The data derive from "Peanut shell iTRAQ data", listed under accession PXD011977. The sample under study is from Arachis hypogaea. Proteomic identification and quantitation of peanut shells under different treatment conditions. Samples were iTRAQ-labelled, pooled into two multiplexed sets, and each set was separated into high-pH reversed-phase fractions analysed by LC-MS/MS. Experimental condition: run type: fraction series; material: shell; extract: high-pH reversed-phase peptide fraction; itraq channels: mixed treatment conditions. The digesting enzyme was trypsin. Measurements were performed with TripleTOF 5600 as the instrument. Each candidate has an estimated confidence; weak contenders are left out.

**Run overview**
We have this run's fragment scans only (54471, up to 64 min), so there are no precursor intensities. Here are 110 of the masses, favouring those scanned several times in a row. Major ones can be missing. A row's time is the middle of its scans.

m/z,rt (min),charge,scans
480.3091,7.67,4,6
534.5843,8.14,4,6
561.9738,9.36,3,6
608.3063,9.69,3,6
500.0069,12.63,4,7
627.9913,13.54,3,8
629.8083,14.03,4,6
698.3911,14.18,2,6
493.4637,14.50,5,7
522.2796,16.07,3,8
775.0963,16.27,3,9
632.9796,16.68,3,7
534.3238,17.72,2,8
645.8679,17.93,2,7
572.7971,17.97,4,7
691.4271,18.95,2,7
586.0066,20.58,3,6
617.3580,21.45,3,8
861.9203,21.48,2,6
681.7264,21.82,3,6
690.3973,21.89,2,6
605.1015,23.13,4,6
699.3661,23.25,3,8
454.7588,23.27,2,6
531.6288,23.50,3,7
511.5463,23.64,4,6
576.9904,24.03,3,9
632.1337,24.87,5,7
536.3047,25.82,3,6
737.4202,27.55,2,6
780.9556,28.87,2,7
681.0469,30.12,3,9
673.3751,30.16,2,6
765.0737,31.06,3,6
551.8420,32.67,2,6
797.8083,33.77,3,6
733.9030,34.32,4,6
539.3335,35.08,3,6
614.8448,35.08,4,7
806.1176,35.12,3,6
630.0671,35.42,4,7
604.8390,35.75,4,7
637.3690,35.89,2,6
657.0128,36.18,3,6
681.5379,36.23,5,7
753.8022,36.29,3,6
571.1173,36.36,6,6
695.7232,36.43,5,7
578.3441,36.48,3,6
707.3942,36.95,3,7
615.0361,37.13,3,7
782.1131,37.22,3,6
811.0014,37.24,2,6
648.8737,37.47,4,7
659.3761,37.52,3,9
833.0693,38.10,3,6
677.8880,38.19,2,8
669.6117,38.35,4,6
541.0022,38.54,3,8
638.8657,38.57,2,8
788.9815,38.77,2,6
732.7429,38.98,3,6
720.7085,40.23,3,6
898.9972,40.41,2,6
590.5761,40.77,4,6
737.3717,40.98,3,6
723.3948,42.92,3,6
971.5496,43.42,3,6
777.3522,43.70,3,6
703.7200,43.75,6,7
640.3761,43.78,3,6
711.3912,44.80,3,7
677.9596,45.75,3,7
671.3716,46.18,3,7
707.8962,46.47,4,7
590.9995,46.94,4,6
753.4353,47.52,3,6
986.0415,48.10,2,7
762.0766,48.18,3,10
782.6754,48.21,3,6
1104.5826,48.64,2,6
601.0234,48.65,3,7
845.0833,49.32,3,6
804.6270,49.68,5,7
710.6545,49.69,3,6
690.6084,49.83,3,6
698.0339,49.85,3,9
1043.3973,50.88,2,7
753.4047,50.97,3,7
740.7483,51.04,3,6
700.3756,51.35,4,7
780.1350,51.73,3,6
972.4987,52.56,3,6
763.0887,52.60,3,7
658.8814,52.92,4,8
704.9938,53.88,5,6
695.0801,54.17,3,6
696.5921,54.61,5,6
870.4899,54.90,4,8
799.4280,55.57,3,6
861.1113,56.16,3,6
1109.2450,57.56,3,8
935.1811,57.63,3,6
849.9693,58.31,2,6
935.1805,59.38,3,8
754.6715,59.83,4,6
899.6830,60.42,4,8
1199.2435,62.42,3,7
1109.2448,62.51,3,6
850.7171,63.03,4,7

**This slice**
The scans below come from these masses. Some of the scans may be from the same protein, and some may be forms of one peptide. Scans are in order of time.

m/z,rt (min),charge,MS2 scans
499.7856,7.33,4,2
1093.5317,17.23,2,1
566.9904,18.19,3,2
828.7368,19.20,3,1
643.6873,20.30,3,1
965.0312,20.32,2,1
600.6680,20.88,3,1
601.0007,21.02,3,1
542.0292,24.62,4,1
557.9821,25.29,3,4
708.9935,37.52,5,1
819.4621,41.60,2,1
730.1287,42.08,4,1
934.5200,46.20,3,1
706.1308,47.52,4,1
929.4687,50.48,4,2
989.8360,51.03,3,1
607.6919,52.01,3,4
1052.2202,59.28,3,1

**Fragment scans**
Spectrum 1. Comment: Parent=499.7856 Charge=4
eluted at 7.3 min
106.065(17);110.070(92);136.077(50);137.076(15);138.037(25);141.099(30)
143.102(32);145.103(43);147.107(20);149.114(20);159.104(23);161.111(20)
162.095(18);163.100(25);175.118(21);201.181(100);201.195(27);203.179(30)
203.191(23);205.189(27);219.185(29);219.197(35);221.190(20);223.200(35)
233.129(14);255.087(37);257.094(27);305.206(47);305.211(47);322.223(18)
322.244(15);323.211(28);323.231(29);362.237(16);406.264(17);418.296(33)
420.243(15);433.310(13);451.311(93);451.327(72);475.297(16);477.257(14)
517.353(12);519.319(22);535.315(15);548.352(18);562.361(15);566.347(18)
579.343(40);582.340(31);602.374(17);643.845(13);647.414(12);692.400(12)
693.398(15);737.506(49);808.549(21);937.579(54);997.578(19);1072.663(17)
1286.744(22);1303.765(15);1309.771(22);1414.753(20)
Peptide call: [iTRAQ8plex]-K[iTRAQ8plex]AEYGEQMK[iTRAQ8plex]
P(correct): 99%
Competing matches: -
Protein: Remorin C-terminal domain-containing protein (Ahy_B02g057245, A0A445ABP2)
Peak annotations: y1+ = 451.311, b1+ = 737.506, b2+ = 808.549, b3+ = 937.579, b5++ = 579.343, b6+ = 1286.744, b6++ = 643.845, b7+ = 1414.753, y3-H2O+ = 692.400, y3-NH3+ = 693.398, Imm-Y = 136.077, whole tag = 305.211

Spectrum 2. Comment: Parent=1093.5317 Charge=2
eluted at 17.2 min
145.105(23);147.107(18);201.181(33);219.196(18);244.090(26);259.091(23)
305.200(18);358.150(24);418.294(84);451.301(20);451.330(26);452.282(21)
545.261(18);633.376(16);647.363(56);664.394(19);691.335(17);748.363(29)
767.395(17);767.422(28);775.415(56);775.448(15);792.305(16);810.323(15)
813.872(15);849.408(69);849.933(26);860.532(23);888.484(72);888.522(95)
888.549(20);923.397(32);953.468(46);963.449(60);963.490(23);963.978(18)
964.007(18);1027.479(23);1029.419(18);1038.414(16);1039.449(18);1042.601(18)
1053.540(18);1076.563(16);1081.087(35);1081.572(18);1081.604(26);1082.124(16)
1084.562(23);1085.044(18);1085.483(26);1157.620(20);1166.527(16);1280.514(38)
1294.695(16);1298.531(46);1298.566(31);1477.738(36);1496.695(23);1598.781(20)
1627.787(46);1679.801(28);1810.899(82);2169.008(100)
Peptide call: [iTRAQ8plex]-IGGDQLPGDHSNMAIDQN
P(correct): 99%
Competing matches: -
Protein: BRO1 domain-containing protein (Ahy_A02g009725, A0A445EHV3)
Peak annotations: y9+ = 1029.419, y12+ = 1298.531, b1+ = 418.294, b4+ = 647.363, b5+ = 775.415, b6+ = 888.522, b8+ = 1042.601, b9+ = 1157.620, b10+ = 1294.695, b12++ = 748.363, b14++ = 849.408, b15+ = 1810.899, b16++ = 963.449, b17++ = 1027.479, y2-NH3+ = 244.090, y12-H2O+ = 1280.514, b12-H2O+ = 1477.738, b14-H2O+ = 1679.801

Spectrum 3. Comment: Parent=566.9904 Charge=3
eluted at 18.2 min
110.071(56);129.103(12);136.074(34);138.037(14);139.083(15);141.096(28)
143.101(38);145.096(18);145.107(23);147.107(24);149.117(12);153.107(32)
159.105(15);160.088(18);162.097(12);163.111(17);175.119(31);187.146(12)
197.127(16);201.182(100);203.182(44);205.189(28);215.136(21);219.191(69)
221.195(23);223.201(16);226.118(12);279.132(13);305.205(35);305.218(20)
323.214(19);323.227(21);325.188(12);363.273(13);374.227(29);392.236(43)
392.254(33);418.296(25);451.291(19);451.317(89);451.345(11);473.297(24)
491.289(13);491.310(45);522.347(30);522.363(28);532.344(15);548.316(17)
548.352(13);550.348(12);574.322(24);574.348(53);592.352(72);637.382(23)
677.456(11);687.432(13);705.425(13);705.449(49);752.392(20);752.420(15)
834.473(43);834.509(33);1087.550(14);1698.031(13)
Peptide call: [iTRAQ8plex]-SVTLELDDAK[iTRAQ8plex]
P(correct): 90%
Competing matches: -
Protein: WEB family protein (Ahy_A01g004563, A0A445EWH1)
Peak annotations: y1+ = 451.317, y2+ = 522.363, y3+ = 637.382, y4+ = 752.420, b2+ = 491.310, b3+ = 592.352, b4+ = 705.449, b5+ = 834.473, b2-H2O+ = 473.297, b3-H2O+ = 574.348, b4-H2O+ = 687.432

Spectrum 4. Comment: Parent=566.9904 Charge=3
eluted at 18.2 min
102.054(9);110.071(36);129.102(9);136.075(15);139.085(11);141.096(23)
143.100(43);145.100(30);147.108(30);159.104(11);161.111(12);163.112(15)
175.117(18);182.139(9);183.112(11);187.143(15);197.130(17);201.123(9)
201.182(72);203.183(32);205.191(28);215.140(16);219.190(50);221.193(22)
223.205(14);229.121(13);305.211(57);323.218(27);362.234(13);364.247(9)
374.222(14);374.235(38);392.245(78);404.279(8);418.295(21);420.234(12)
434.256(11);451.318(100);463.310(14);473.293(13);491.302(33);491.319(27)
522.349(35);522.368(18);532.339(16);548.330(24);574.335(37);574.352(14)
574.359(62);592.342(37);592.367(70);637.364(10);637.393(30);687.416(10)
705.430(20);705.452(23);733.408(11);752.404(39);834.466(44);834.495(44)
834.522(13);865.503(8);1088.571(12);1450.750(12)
Same precursor as scan 3 and at about the same time. Shared peaks include that scan's b2+, b4+, y1+, y3+ and y4+.
Peptide call: [iTRAQ8plex]-SVTLELDDAK[iTRAQ8plex]
P(correct): 90%
Competing matches: -
Protein: WEB family protein (Ahy_A01g004563, A0A445EWH1)
Peak annotations: y1+ = 451.318, y2+ = 522.349, y3+ = 637.393, y4+ = 752.404, y5+ = 865.503, b1+ = 392.245, b2+ = 491.319, b3+ = 592.367, b4+ = 705.452, b5+ = 834.495, b3-H2O+ = 574.352, a1+ = 364.247, a2+ = 463.310

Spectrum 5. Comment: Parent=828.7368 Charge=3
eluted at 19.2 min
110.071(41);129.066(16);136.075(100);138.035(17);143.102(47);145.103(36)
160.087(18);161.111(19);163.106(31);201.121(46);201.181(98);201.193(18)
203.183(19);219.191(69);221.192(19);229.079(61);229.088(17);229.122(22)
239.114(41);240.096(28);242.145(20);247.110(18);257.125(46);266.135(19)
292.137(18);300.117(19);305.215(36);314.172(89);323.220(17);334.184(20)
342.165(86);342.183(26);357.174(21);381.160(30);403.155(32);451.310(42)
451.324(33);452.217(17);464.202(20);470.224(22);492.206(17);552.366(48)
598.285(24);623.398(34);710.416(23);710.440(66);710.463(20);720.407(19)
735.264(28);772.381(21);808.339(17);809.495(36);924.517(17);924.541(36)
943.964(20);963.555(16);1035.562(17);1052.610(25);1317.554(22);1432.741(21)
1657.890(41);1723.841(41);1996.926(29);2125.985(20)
Peptide call: [Acetyl]-ADIQQYYQQDHQDVSATK[iTRAQ8plex]
P(correct): 99%
Competing matches: -
Protein: Oleosin (Ahy_A01g001806, A0A445EPH4)
Peak annotations: y1+ = 451.324, y2+ = 552.366, y3+ = 623.398, y4+ = 710.440, y5+ = 809.495, y6+ = 924.541, y10+ = 1432.741, y12+ = 1723.841, y13++ = 943.964, b2+ = 229.079, b3+ = 342.165, b4+ = 470.224, b5+ = 598.285, y7-NH3+ = 1035.562, y11-NH3++ = 772.381, y15-NH3+ = 2125.985, b4-H2O+ = 452.217, a3+ = 314.172, QQ internal = 257.125, Imm-H = 110.071, Imm-Y = 136.075, whole tag = 305.215

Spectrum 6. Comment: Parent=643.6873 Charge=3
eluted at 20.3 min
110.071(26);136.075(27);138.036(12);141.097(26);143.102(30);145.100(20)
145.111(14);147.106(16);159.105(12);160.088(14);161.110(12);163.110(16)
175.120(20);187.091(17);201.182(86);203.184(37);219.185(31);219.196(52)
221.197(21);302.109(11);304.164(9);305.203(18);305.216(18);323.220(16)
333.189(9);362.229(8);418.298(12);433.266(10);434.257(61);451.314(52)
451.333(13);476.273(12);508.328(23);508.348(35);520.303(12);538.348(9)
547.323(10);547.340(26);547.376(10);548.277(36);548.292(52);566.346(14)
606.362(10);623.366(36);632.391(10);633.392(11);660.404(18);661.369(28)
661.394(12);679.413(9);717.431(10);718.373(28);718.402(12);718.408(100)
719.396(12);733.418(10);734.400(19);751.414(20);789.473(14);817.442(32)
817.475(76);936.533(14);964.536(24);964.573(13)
Peptide call: [iTRAQ8plex]-ENIGVFVDQN[Deamidated]GK[iTRAQ8plex]
P(correct): 99%
Competing matches: -
Protein: CNH domain-containing protein (Ahy_Scaffold1g106769, A0A444WS48)
Peak annotations: y1+ = 451.314, y2+ = 508.348, y3+ = 623.366, y4+ = 751.414, b1+ = 434.257, b2+ = 548.292, b3+ = 661.394, b4+ = 718.402, b5+ = 817.475, b6+ = 964.536, y4-H2O+ = 733.418, y4-NH3+ = 734.400, a2+ = 520.303, a3+ = 633.392, a5+ = 789.473, GVF internal = 304.164

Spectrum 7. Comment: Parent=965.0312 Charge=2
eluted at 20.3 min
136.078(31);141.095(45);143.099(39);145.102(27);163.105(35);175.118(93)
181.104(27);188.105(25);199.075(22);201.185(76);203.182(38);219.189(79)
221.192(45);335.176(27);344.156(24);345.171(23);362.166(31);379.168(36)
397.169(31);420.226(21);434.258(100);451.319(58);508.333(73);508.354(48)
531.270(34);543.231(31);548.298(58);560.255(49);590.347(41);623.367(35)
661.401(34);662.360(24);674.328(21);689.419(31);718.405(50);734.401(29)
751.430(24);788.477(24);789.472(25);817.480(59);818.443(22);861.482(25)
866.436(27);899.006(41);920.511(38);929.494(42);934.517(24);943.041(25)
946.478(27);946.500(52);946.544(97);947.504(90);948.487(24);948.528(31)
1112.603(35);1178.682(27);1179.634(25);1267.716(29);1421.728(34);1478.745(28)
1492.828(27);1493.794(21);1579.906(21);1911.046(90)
The same neutral mass as scan 6, in a different charge state and at about the same time. Shared peaks include scan 6's b1+, b2+, b4+, b5+, y1+, y3+ and y4+.
Peptide call: [iTRAQ8plex]-ENIGVFVDQN[Deamidated]GK[iTRAQ8plex]
P(correct): 99%
Competing matches: -
Protein: CNH domain-containing protein (Ahy_Scaffold1g106769, A0A444WS48)
Peak annotations: y1+ = 451.319, y2+ = 508.333, y3+ = 623.367, y4+ = 751.430, y5+ = 866.436, y7+ = 1112.603, b1+ = 434.258, b2+ = 548.298, b4+ = 718.405, b5+ = 817.480, b10+ = 1421.728, b11+ = 1478.745, y4-NH3+ = 734.401, y6-NH3+ = 948.487, b2-NH3+ = 531.270, b6-H2O+ = 946.544, b6-NH3+ = 947.504

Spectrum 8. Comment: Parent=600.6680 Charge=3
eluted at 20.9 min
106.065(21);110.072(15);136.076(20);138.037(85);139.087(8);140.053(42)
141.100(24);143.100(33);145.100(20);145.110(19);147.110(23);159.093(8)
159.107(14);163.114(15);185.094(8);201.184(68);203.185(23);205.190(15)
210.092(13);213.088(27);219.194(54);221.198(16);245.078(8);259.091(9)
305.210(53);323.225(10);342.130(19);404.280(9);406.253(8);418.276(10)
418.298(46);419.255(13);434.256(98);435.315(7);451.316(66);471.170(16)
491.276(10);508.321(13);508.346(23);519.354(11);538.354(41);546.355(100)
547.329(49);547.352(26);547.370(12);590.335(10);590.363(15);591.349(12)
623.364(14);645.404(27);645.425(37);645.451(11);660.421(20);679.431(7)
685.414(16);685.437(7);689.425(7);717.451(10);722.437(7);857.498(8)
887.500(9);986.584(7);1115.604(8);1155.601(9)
Peptide call: [iTRAQ8plex]-LQVPDEEFSK[iTRAQ8plex]
P(correct): 99%
Competing matches: -
Protein: Glycerol-3-phosphate acyltransferase RAM2 (Ahy_B09g098433, A0A444XR76)
Peak annotations: y1+ = 451.316, y2+ = 538.354, y3+ = 685.414, y7+ = 1155.601, b1+ = 418.298, b2+ = 546.355, b3+ = 645.425, b5+ = 857.498, b7+ = 1115.604, PDE internal = 342.130, PDEE internal = 471.170

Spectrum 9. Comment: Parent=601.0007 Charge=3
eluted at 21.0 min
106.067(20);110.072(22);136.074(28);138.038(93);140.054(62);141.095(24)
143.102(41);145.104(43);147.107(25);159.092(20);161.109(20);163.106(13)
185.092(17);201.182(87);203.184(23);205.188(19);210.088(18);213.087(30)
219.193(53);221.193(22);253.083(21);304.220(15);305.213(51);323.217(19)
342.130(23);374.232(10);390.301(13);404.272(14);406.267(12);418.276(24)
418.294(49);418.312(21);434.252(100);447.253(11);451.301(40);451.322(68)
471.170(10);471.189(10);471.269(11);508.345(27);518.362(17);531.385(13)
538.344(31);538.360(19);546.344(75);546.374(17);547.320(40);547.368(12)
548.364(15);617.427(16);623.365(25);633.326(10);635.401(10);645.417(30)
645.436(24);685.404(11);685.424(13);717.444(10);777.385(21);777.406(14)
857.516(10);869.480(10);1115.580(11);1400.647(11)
Peptide call: [iTRAQ8plex]-LQVPDEEFSK[iTRAQ8plex] via the M+1 peak
P(correct): 99%
Competing matches: -
Protein: Glycerol-3-phosphate acyltransferase RAM2 (Ahy_B09g098433, A0A444XR76)
Peak annotations: y1+ = 451.322, y2+ = 538.344, y3+ = 685.424, b1+ = 418.294, b2+ = 546.344, b3+ = 645.417, b5+ = 857.516, b7+ = 1115.580, a1+ = 390.301, a2+ = 518.362, a3+ = 617.427, whole tag = 305.213

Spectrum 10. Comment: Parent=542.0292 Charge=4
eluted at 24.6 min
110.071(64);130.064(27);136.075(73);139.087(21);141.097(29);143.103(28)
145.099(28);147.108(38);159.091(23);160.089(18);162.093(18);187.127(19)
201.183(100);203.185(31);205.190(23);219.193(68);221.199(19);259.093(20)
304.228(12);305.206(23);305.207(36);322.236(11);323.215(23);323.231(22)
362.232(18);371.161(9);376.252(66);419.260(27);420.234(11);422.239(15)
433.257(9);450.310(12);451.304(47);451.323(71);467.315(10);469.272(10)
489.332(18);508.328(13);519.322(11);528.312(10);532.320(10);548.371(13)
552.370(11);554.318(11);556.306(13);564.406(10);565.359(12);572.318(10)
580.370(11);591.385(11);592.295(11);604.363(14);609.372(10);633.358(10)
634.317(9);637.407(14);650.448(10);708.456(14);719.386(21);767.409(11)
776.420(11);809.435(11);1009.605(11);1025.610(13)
Peptide call: [iTRAQ8plex]-ALN[Deamidated]DGEGDNAFFGTK[iTRAQ8plex]
P(correct): 99%
Competing matches: -
Protein: aminocyclopropanecarboxylate oxidase (Ahy_A07g033775, A0A445CAG0)
Peak annotations: y1+ = 451.323, y2+ = 552.370, b1+ = 376.252, b2+ = 489.332, b3+ = 604.363, b4+ = 719.386, b5+ = 776.420, y3-H2O+ = 591.385

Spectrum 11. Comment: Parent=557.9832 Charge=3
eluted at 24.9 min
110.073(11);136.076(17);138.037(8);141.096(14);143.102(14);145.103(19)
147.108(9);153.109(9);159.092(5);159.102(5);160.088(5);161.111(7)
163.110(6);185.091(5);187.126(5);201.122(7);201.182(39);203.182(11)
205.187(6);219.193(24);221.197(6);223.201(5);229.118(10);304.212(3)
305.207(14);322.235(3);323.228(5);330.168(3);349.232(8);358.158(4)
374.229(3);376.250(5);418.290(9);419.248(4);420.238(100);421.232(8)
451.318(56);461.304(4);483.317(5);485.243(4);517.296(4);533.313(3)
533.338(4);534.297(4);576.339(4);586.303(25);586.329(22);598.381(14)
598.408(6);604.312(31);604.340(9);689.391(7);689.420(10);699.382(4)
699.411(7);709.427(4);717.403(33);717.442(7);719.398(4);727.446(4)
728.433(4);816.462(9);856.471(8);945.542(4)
Peptide call: [iTRAQ8plex]-DPSIVEEFK[iTRAQ8plex]
P(correct): 98%
Competing matches: -
Protein: RanBD1 domain-containing protein (Ahy_A07g037366, A0A445CIJ3)
Peak annotations: y1+ = 451.318, y2+ = 598.381, y4+ = 856.471, b1+ = 420.238, b2+ = 517.296, b4+ = 717.403, b5+ = 816.462, y3-H2O+ = 709.427, b3-H2O+ = 586.303, b4-H2O+ = 699.411, a3+ = 576.339, VEE internal = 358.158

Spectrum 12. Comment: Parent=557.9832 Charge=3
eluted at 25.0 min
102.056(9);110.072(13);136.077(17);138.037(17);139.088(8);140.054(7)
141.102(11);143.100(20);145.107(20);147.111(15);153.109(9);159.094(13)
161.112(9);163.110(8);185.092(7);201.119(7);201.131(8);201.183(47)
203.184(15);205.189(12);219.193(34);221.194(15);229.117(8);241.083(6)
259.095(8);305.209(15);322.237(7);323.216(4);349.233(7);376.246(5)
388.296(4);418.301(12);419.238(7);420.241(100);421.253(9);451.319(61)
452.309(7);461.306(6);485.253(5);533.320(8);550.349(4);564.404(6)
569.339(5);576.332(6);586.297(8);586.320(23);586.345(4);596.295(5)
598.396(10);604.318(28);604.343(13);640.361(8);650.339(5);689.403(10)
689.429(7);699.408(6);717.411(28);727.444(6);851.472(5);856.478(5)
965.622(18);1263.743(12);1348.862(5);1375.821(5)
Same precursor as scan 11 and at about the same time. Shared peaks include that scan's b1+, b4+, y1+ and y4+.
Peptide call: [iTRAQ8plex]-DPSIVEEFK[iTRAQ8plex]
P(correct): 99%
Competing matches: -
Protein: RanBD1 domain-containing protein (Ahy_A07g037366, A0A445CIJ3)
Peak annotations: y1+ = 451.319, y2+ = 598.396, y4+ = 856.478, b1+ = 420.241, b4+ = 717.411, b3-H2O+ = 586.320, b4-H2O+ = 699.408, a3+ = 576.332, Imm-E = 102.056

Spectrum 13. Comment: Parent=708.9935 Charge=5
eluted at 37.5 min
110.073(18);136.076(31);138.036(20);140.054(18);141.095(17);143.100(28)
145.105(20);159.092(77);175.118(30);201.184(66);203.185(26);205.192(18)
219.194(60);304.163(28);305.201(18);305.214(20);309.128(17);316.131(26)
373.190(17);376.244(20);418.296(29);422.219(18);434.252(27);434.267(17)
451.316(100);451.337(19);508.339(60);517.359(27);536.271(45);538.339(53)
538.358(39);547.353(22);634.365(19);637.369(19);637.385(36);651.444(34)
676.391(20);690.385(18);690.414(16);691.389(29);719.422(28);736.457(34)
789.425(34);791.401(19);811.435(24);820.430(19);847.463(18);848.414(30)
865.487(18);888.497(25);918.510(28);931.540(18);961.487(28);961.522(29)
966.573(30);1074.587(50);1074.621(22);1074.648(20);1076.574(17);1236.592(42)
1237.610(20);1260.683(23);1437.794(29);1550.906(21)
Peptide call: [iTRAQ8plex]-NDK[iTRAQ8plex]PFGLGLSTN[Deamidated]GSSVFGVSASSAISK[iTRAQ8plex]
P(correct): 70%
Competing matches: [iTRAQ8plex]-NDK[iTRAQ8plex]PFGLGLSTNGSSVFGVSASSAISK[iTRAQ8plex] via the M+1 peak (confidence 15%)
Either deamidation, or the instrument picked a heavier isotope.
Protein: RanBD1 domain-containing protein (Ahy_A07g037366, A0A445CIJ3)
Peak annotations, assuming the first: y1+ = 451.316, y2+ = 538.358, y3+ = 651.444, b3+ = 966.573, b6++ = 634.365, b8++ = 719.422, b9+ = 1550.906, b12-H2O++ = 918.510, whole tag = 305.214

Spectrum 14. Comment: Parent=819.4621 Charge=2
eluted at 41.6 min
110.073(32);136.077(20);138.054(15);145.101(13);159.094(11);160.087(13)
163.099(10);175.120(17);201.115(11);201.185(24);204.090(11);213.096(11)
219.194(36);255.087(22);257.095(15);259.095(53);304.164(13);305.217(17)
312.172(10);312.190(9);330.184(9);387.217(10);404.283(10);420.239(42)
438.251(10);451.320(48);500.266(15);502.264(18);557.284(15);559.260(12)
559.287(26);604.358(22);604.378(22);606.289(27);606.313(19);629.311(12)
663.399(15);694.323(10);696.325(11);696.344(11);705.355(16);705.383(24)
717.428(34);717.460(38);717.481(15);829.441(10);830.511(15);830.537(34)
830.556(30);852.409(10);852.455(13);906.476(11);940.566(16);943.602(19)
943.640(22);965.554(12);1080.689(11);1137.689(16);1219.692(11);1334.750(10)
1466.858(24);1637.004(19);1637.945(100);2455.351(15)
Peptide call: [iTRAQ8plex]-WLLLLEDFER
P(correct): 90%
Competing matches: -
Protein: Aminotransferase-like plant mobile domain-containing protein (Ahy_B02g058432, A0A445AEL6)
Peak annotations: y1+ = 175.120, y2+ = 304.164, b2+ = 604.378, b3+ = 717.460, b4+ = 830.537, b5+ = 943.640, b8+ = 1334.750, Imm-W = 159.094

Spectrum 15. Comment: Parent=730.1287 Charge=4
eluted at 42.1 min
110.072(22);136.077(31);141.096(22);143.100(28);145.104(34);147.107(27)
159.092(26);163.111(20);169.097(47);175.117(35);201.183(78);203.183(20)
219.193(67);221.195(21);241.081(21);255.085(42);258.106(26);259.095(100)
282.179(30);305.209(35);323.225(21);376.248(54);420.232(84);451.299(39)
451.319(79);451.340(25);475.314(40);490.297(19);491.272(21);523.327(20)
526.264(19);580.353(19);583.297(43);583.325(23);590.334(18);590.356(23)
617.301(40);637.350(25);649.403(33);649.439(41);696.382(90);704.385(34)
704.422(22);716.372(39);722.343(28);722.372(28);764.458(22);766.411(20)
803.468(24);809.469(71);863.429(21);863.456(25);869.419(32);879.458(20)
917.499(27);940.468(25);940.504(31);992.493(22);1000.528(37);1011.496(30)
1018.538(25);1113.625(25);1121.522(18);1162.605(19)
Peptide call: [iTRAQ8plex]-SEGSGFAALQEVVVETGEENEK[iTRAQ8plex]
P(correct): 90%
Competing matches: -
Protein: RanBD1 domain-containing protein (Ahy_A07g037366, A0A445CIJ3)
Peak annotations: y1+ = 451.319, y2+ = 580.353, b5+ = 722.372, b6+ = 869.419, b7+ = 940.468, b8+ = 1011.496, y6-NH3+ = 992.493, whole tag = 305.209

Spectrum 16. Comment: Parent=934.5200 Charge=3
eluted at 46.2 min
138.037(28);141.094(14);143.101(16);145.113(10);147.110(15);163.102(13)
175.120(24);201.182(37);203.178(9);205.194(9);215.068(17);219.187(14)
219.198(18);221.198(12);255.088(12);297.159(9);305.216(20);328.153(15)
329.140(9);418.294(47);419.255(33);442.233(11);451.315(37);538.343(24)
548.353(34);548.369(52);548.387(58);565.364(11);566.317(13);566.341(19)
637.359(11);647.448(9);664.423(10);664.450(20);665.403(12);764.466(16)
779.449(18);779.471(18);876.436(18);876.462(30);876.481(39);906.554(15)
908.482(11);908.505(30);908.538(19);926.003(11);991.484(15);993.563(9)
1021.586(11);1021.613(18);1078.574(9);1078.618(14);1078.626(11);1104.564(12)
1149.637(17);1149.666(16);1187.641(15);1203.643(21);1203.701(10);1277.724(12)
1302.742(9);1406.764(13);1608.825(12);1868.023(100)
Peptide call: unknown

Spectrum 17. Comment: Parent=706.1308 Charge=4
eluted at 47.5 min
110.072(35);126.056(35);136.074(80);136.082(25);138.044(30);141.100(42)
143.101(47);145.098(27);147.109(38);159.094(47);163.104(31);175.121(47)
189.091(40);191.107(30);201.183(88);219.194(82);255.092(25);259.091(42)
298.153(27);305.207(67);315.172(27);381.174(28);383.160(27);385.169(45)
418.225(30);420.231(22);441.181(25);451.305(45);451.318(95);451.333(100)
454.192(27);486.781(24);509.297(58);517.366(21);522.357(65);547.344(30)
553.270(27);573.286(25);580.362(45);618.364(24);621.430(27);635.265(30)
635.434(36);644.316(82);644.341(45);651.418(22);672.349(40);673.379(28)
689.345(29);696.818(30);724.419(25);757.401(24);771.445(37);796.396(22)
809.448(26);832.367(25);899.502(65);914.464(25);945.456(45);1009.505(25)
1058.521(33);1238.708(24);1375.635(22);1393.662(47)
Peptide call: no confident match

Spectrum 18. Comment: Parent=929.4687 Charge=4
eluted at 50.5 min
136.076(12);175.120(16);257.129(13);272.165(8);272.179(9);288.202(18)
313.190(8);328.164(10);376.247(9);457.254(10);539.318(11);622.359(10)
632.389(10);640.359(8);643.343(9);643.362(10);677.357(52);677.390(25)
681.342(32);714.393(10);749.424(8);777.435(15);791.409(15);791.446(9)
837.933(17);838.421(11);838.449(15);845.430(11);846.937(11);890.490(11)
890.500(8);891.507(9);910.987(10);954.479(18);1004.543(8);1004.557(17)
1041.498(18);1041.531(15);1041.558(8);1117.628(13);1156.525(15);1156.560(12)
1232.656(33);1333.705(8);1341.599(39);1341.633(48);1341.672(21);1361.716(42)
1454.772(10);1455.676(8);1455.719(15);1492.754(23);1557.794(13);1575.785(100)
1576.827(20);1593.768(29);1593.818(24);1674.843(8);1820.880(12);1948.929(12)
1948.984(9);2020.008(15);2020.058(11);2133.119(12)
Peptide call: [iTRAQ8plex]-AYTHINLDEMTVQQALQLGQDSYNPYELR
P(correct): 99%
Competing matches: -
Protein: CBS domain-containing protein (Ahy_A01g000941, A0A445ELY7)
Peak annotations: y1+ = 175.120, y2+ = 288.202, y5+ = 677.357, y6+ = 791.409, y7+ = 954.479, y8+ = 1041.498, y9+ = 1156.525, y11+ = 1341.599, b1+ = 376.247, b2+ = 539.318, b3+ = 640.359, b5+ = 890.500, b6+ = 1004.543, b7+ = 1117.628, b8+ = 1232.656, b9+ = 1361.716, b9++ = 681.342, b10+ = 1492.754, b11+ = 1593.768, b12++ = 846.937, b13+ = 1820.880, b14+ = 1948.984, b15+ = 2020.008, b16+ = 2133.119, b3-H2O+ = 622.359, b11-H2O+ = 1575.785, b12-H2O+ = 1674.843, b12-H2O++ = 837.933, b12-NH3++ = 838.421, a9+ = 1333.705, Imm-Y = 136.076
Probably co-isolated: [iTRAQ8plex]-VVEMQEIYDQQVAEEAAEAEGDGAMASVANPR, 4+, precursor 928.70. Ions: y4+ = 457.254, b3+ = 632.389, y7+ = 714.393, y8+ = 845.430

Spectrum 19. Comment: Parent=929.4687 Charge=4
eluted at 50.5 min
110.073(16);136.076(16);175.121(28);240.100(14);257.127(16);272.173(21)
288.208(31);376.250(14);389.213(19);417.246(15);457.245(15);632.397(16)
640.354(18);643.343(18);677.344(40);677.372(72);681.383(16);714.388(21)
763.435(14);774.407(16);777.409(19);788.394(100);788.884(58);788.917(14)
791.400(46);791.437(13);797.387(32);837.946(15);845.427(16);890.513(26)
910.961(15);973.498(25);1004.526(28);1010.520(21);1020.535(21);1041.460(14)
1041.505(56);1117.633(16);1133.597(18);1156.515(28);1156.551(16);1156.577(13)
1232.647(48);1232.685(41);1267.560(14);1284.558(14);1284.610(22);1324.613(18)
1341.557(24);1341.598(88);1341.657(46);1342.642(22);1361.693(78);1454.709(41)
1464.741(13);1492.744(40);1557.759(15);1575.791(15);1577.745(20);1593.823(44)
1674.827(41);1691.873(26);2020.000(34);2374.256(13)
The same precursor as scan 18 and at about the same time. Recurring here: scan 18's b15+, y1+, y2+, y5+, y6+, y8+, y9+ and y11+.
Peptide call: [iTRAQ8plex]-AYTHINLDEMTVQQALQLGQDSYNPYELR
P(correct): 99%
Competing matches: -
Protein: CBS domain-containing protein (Ahy_A01g000941, A0A445ELY7)
Peak annotations: y1+ = 175.121, y2+ = 288.208, y3+ = 417.246, y5+ = 677.372, y6+ = 791.400, y8+ = 1041.505, y9+ = 1156.515, y10+ = 1284.610, y11+ = 1341.598, y12+ = 1454.709, b1+ = 376.250, b3+ = 640.354, b4+ = 777.409, b4++ = 389.213, b5+ = 890.513, b7+ = 1117.633, b8+ = 1232.647, b9+ = 1361.693, b10+ = 1492.744, b11++ = 797.387, b13++ = 910.961, b15+ = 2020.000, b15++ = 1010.520, b18+ = 2374.256, y10-NH3+ = 1267.560, b11-H2O+ = 1575.791, b11-H2O++ = 788.394, b11-NH3++ = 788.884, b12-H2O+ = 1674.827, a10+ = 1464.741, QQ internal = 257.127, Imm-H = 110.073, Imm-Y = 136.076
Probably co-isolated: [iTRAQ8plex]-VVEMQEIYDQQVAEEAAEAEGDGAMASVANPR, 4+, precursor 928.70. Ions: y2+ = 272.173, y7+ = 714.388, b4+ = 763.435, y8+ = 845.427, b6+ = 1020.535

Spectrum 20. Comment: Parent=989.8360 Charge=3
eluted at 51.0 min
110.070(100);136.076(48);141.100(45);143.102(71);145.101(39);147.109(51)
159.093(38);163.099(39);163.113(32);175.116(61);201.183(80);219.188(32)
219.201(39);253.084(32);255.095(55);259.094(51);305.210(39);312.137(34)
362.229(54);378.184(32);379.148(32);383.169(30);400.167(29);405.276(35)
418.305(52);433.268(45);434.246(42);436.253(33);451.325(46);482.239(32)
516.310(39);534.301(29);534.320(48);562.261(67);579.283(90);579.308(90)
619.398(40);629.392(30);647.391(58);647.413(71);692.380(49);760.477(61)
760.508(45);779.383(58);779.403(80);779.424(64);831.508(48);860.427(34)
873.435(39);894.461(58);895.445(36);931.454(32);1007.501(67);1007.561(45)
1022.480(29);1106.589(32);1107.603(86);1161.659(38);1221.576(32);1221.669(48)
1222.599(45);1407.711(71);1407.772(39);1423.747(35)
Peptide call: [iTRAQ8plex]-GATIIASQDFDHWDVLDSLPSYGR
P(correct): 99%
Competing matches: -
Protein: Rhamnogalacturonase A/B/Epimerase-like pectate lyase domain-containing protein (Ahy_B06g080612, A0A444YIH8)
Peak annotations: y1+ = 175.116, y4+ = 482.239, y5+ = 579.283, y6+ = 692.380, y7+ = 779.403, y9+ = 1007.501, y10+ = 1106.589, y12+ = 1407.711, b1+ = 362.229, b2+ = 433.268, b3+ = 534.320, b4+ = 647.413, b5+ = 760.477, b6+ = 831.508, b9+ = 1161.659, b11+ = 1423.747, b14++ = 931.454, y3-NH3+ = 378.184, y5-NH3+ = 562.261, b3-H2O+ = 516.310, b4-H2O+ = 629.392, a2+ = 405.276, Imm-H = 110.070, Imm-Y = 136.076, Imm-W = 159.093, whole tag = 305.210

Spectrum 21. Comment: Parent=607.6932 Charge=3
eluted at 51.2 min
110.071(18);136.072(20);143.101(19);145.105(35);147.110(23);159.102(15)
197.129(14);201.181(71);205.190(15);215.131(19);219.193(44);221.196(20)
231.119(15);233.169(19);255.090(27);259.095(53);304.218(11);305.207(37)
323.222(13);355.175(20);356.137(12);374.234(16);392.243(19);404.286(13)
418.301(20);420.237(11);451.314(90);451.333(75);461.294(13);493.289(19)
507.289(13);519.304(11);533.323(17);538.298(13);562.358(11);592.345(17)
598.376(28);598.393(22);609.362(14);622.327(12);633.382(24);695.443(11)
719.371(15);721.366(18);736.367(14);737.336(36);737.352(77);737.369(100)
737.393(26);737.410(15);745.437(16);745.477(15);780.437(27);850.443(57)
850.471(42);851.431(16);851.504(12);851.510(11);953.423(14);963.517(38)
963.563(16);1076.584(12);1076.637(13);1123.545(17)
Peptide call: [iTRAQ8plex]-STEDLLLFFK[iTRAQ8plex]
P(correct): 99%
Competing matches: -
Protein: Glycerol-3-phosphate acyltransferase RAM2 (Ahy_B09g098433, A0A444XR76)
Peak annotations: y1+ = 451.314, y2+ = 598.393, y3+ = 745.437, b1+ = 392.243, b2+ = 493.289, b3+ = 622.327, b4+ = 737.369, b5+ = 850.443, b6+ = 963.517

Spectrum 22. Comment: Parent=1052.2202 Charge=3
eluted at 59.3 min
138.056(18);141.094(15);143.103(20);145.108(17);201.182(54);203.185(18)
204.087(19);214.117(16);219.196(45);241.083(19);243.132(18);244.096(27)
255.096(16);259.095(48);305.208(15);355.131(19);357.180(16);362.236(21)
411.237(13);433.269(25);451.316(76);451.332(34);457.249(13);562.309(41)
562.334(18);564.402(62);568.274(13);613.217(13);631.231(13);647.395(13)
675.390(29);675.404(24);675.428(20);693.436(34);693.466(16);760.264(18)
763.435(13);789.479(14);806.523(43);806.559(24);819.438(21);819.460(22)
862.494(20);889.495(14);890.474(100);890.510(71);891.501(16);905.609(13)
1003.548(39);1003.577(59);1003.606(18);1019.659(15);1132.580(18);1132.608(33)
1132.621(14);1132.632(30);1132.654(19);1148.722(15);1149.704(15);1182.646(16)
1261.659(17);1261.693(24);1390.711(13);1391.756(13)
Peptide call: [iTRAQ8plex]-GAELSGAIEEEEQDMIENVLEIK[iTRAQ8plex]
P(correct): 99%
Competing matches: -
Protein: Uncharacterized protein (Ahy_B07g088762, A0A444YFE5)
Peak annotations: y1+ = 451.316, y2+ = 564.402, y3+ = 693.436, y4+ = 806.523, y5+ = 905.609, y6+ = 1019.659, b1+ = 362.236, b2+ = 433.269, b3+ = 562.309, b4+ = 675.404, b6+ = 819.460, b7+ = 890.474, b8+ = 1003.577, b9+ = 1132.621, b10+ = 1261.659, b11+ = 1390.711, y3-H2O+ = 675.428, a7+ = 862.494, IEN internal = 357.180

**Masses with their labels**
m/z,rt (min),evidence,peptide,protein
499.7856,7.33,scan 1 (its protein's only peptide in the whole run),[iTRAQ8plex]-K[iTRAQ8plex]AEYGEQMK[iTRAQ8plex],Remorin C-terminal domain-containing protein (A0A445ABP2) (rests on one peptide)
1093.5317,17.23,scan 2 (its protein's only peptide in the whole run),[iTRAQ8plex]-IGGDQLPGDHSNMAIDQN,BRO1 domain-containing protein (A0A445EHV3) (rests on one peptide)
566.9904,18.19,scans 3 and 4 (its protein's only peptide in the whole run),[iTRAQ8plex]-SVTLELDDAK[iTRAQ8plex],WEB family protein (A0A445EWH1) (rests on one peptide)
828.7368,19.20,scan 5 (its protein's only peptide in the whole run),[Acetyl]-ADIQQYYQQDHQDVSATK[iTRAQ8plex],Oleosin (A0A445EPH4) (rests on one peptide)
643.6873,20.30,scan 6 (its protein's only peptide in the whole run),[iTRAQ8plex]-ENIGVFVDQN[Deamidated]GK[iTRAQ8plex],CNH domain-containing protein (A0A444WS48) (rests on one peptide)
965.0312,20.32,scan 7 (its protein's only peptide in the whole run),[iTRAQ8plex]-ENIGVFVDQN[Deamidated]GK[iTRAQ8plex],CNH domain-containing protein (A0A444WS48) (rests on one peptide)
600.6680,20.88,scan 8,[iTRAQ8plex]-LQVPDEEFSK[iTRAQ8plex],Glycerol-3-phosphate acyltransferase RAM2 (A0A444XR76)
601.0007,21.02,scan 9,[iTRAQ8plex]-LQVPDEEFSK[iTRAQ8plex] via the M+1 peak,Glycerol-3-phosphate acyltransferase RAM2 (A0A444XR76)
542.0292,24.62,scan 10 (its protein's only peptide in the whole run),[iTRAQ8plex]-ALN[Deamidated]DGEGDNAFFGTK[iTRAQ8plex],aminocyclopropanecarboxylate oxidase (A0A445CAG0) (rests on one peptide)
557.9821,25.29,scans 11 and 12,[iTRAQ8plex]-DPSIVEEFK[iTRAQ8plex],RanBD1 domain-containing protein (A0A445CIJ3)
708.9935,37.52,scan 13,[iTRAQ8plex]-NDK[iTRAQ8plex]PFGLGLSTN[Deamidated]GSSVFGVSASSAISK[iTRAQ8plex] (uncertain),RanBD1 domain-containing protein (A0A445CIJ3)
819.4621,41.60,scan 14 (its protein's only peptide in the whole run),[iTRAQ8plex]-WLLLLEDFER,Aminotransferase-like plant mobile domain-containing protein (A0A445AEL6) (rests on one peptide)
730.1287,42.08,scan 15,[iTRAQ8plex]-SEGSGFAALQEVVVETGEENEK[iTRAQ8plex],RanBD1 domain-containing protein (A0A445CIJ3)
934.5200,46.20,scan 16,unknown,-
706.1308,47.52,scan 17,unknown,-
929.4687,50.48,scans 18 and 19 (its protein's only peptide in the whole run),[iTRAQ8plex]-AYTHINLDEMTVQQALQLGQDSYNPYELR,CBS domain-containing protein (A0A445ELY7) (rests on one peptide)
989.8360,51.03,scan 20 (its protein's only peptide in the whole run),[iTRAQ8plex]-GATIIASQDFDHWDVLDSLPSYGR,Rhamnogalacturonase A/B/Epimerase-like pectate lyase domain-containing protein (A0A444YIH8) (rests on one peptide)
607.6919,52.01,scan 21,[iTRAQ8plex]-STEDLLLFFK[iTRAQ8plex],Glycerol-3-phosphate acyltransferase RAM2 (A0A444XR76)
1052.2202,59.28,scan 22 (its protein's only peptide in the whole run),[iTRAQ8plex]-GAELSGAIEEEEQDMIENVLEIK[iTRAQ8plex],Uncharacterized protein (A0A444YFE5) (rests on one peptide)

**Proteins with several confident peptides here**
- Scans 8, 9 and 21: 2 peptides of Glycerol-3-phosphate acyltransferase RAM2 (Ahy_B09g098433, A0A444XR76). These scans cover residues 681-690 and 1032-1041 of its 1629 residues.
- Scans 11, 12, 13 and 15: 3 peptides of RanBD1 domain-containing protein (Ahy_A07g037366, A0A445CIJ3). These scans cover residues 267-315 and 407-415 of its 447 residues.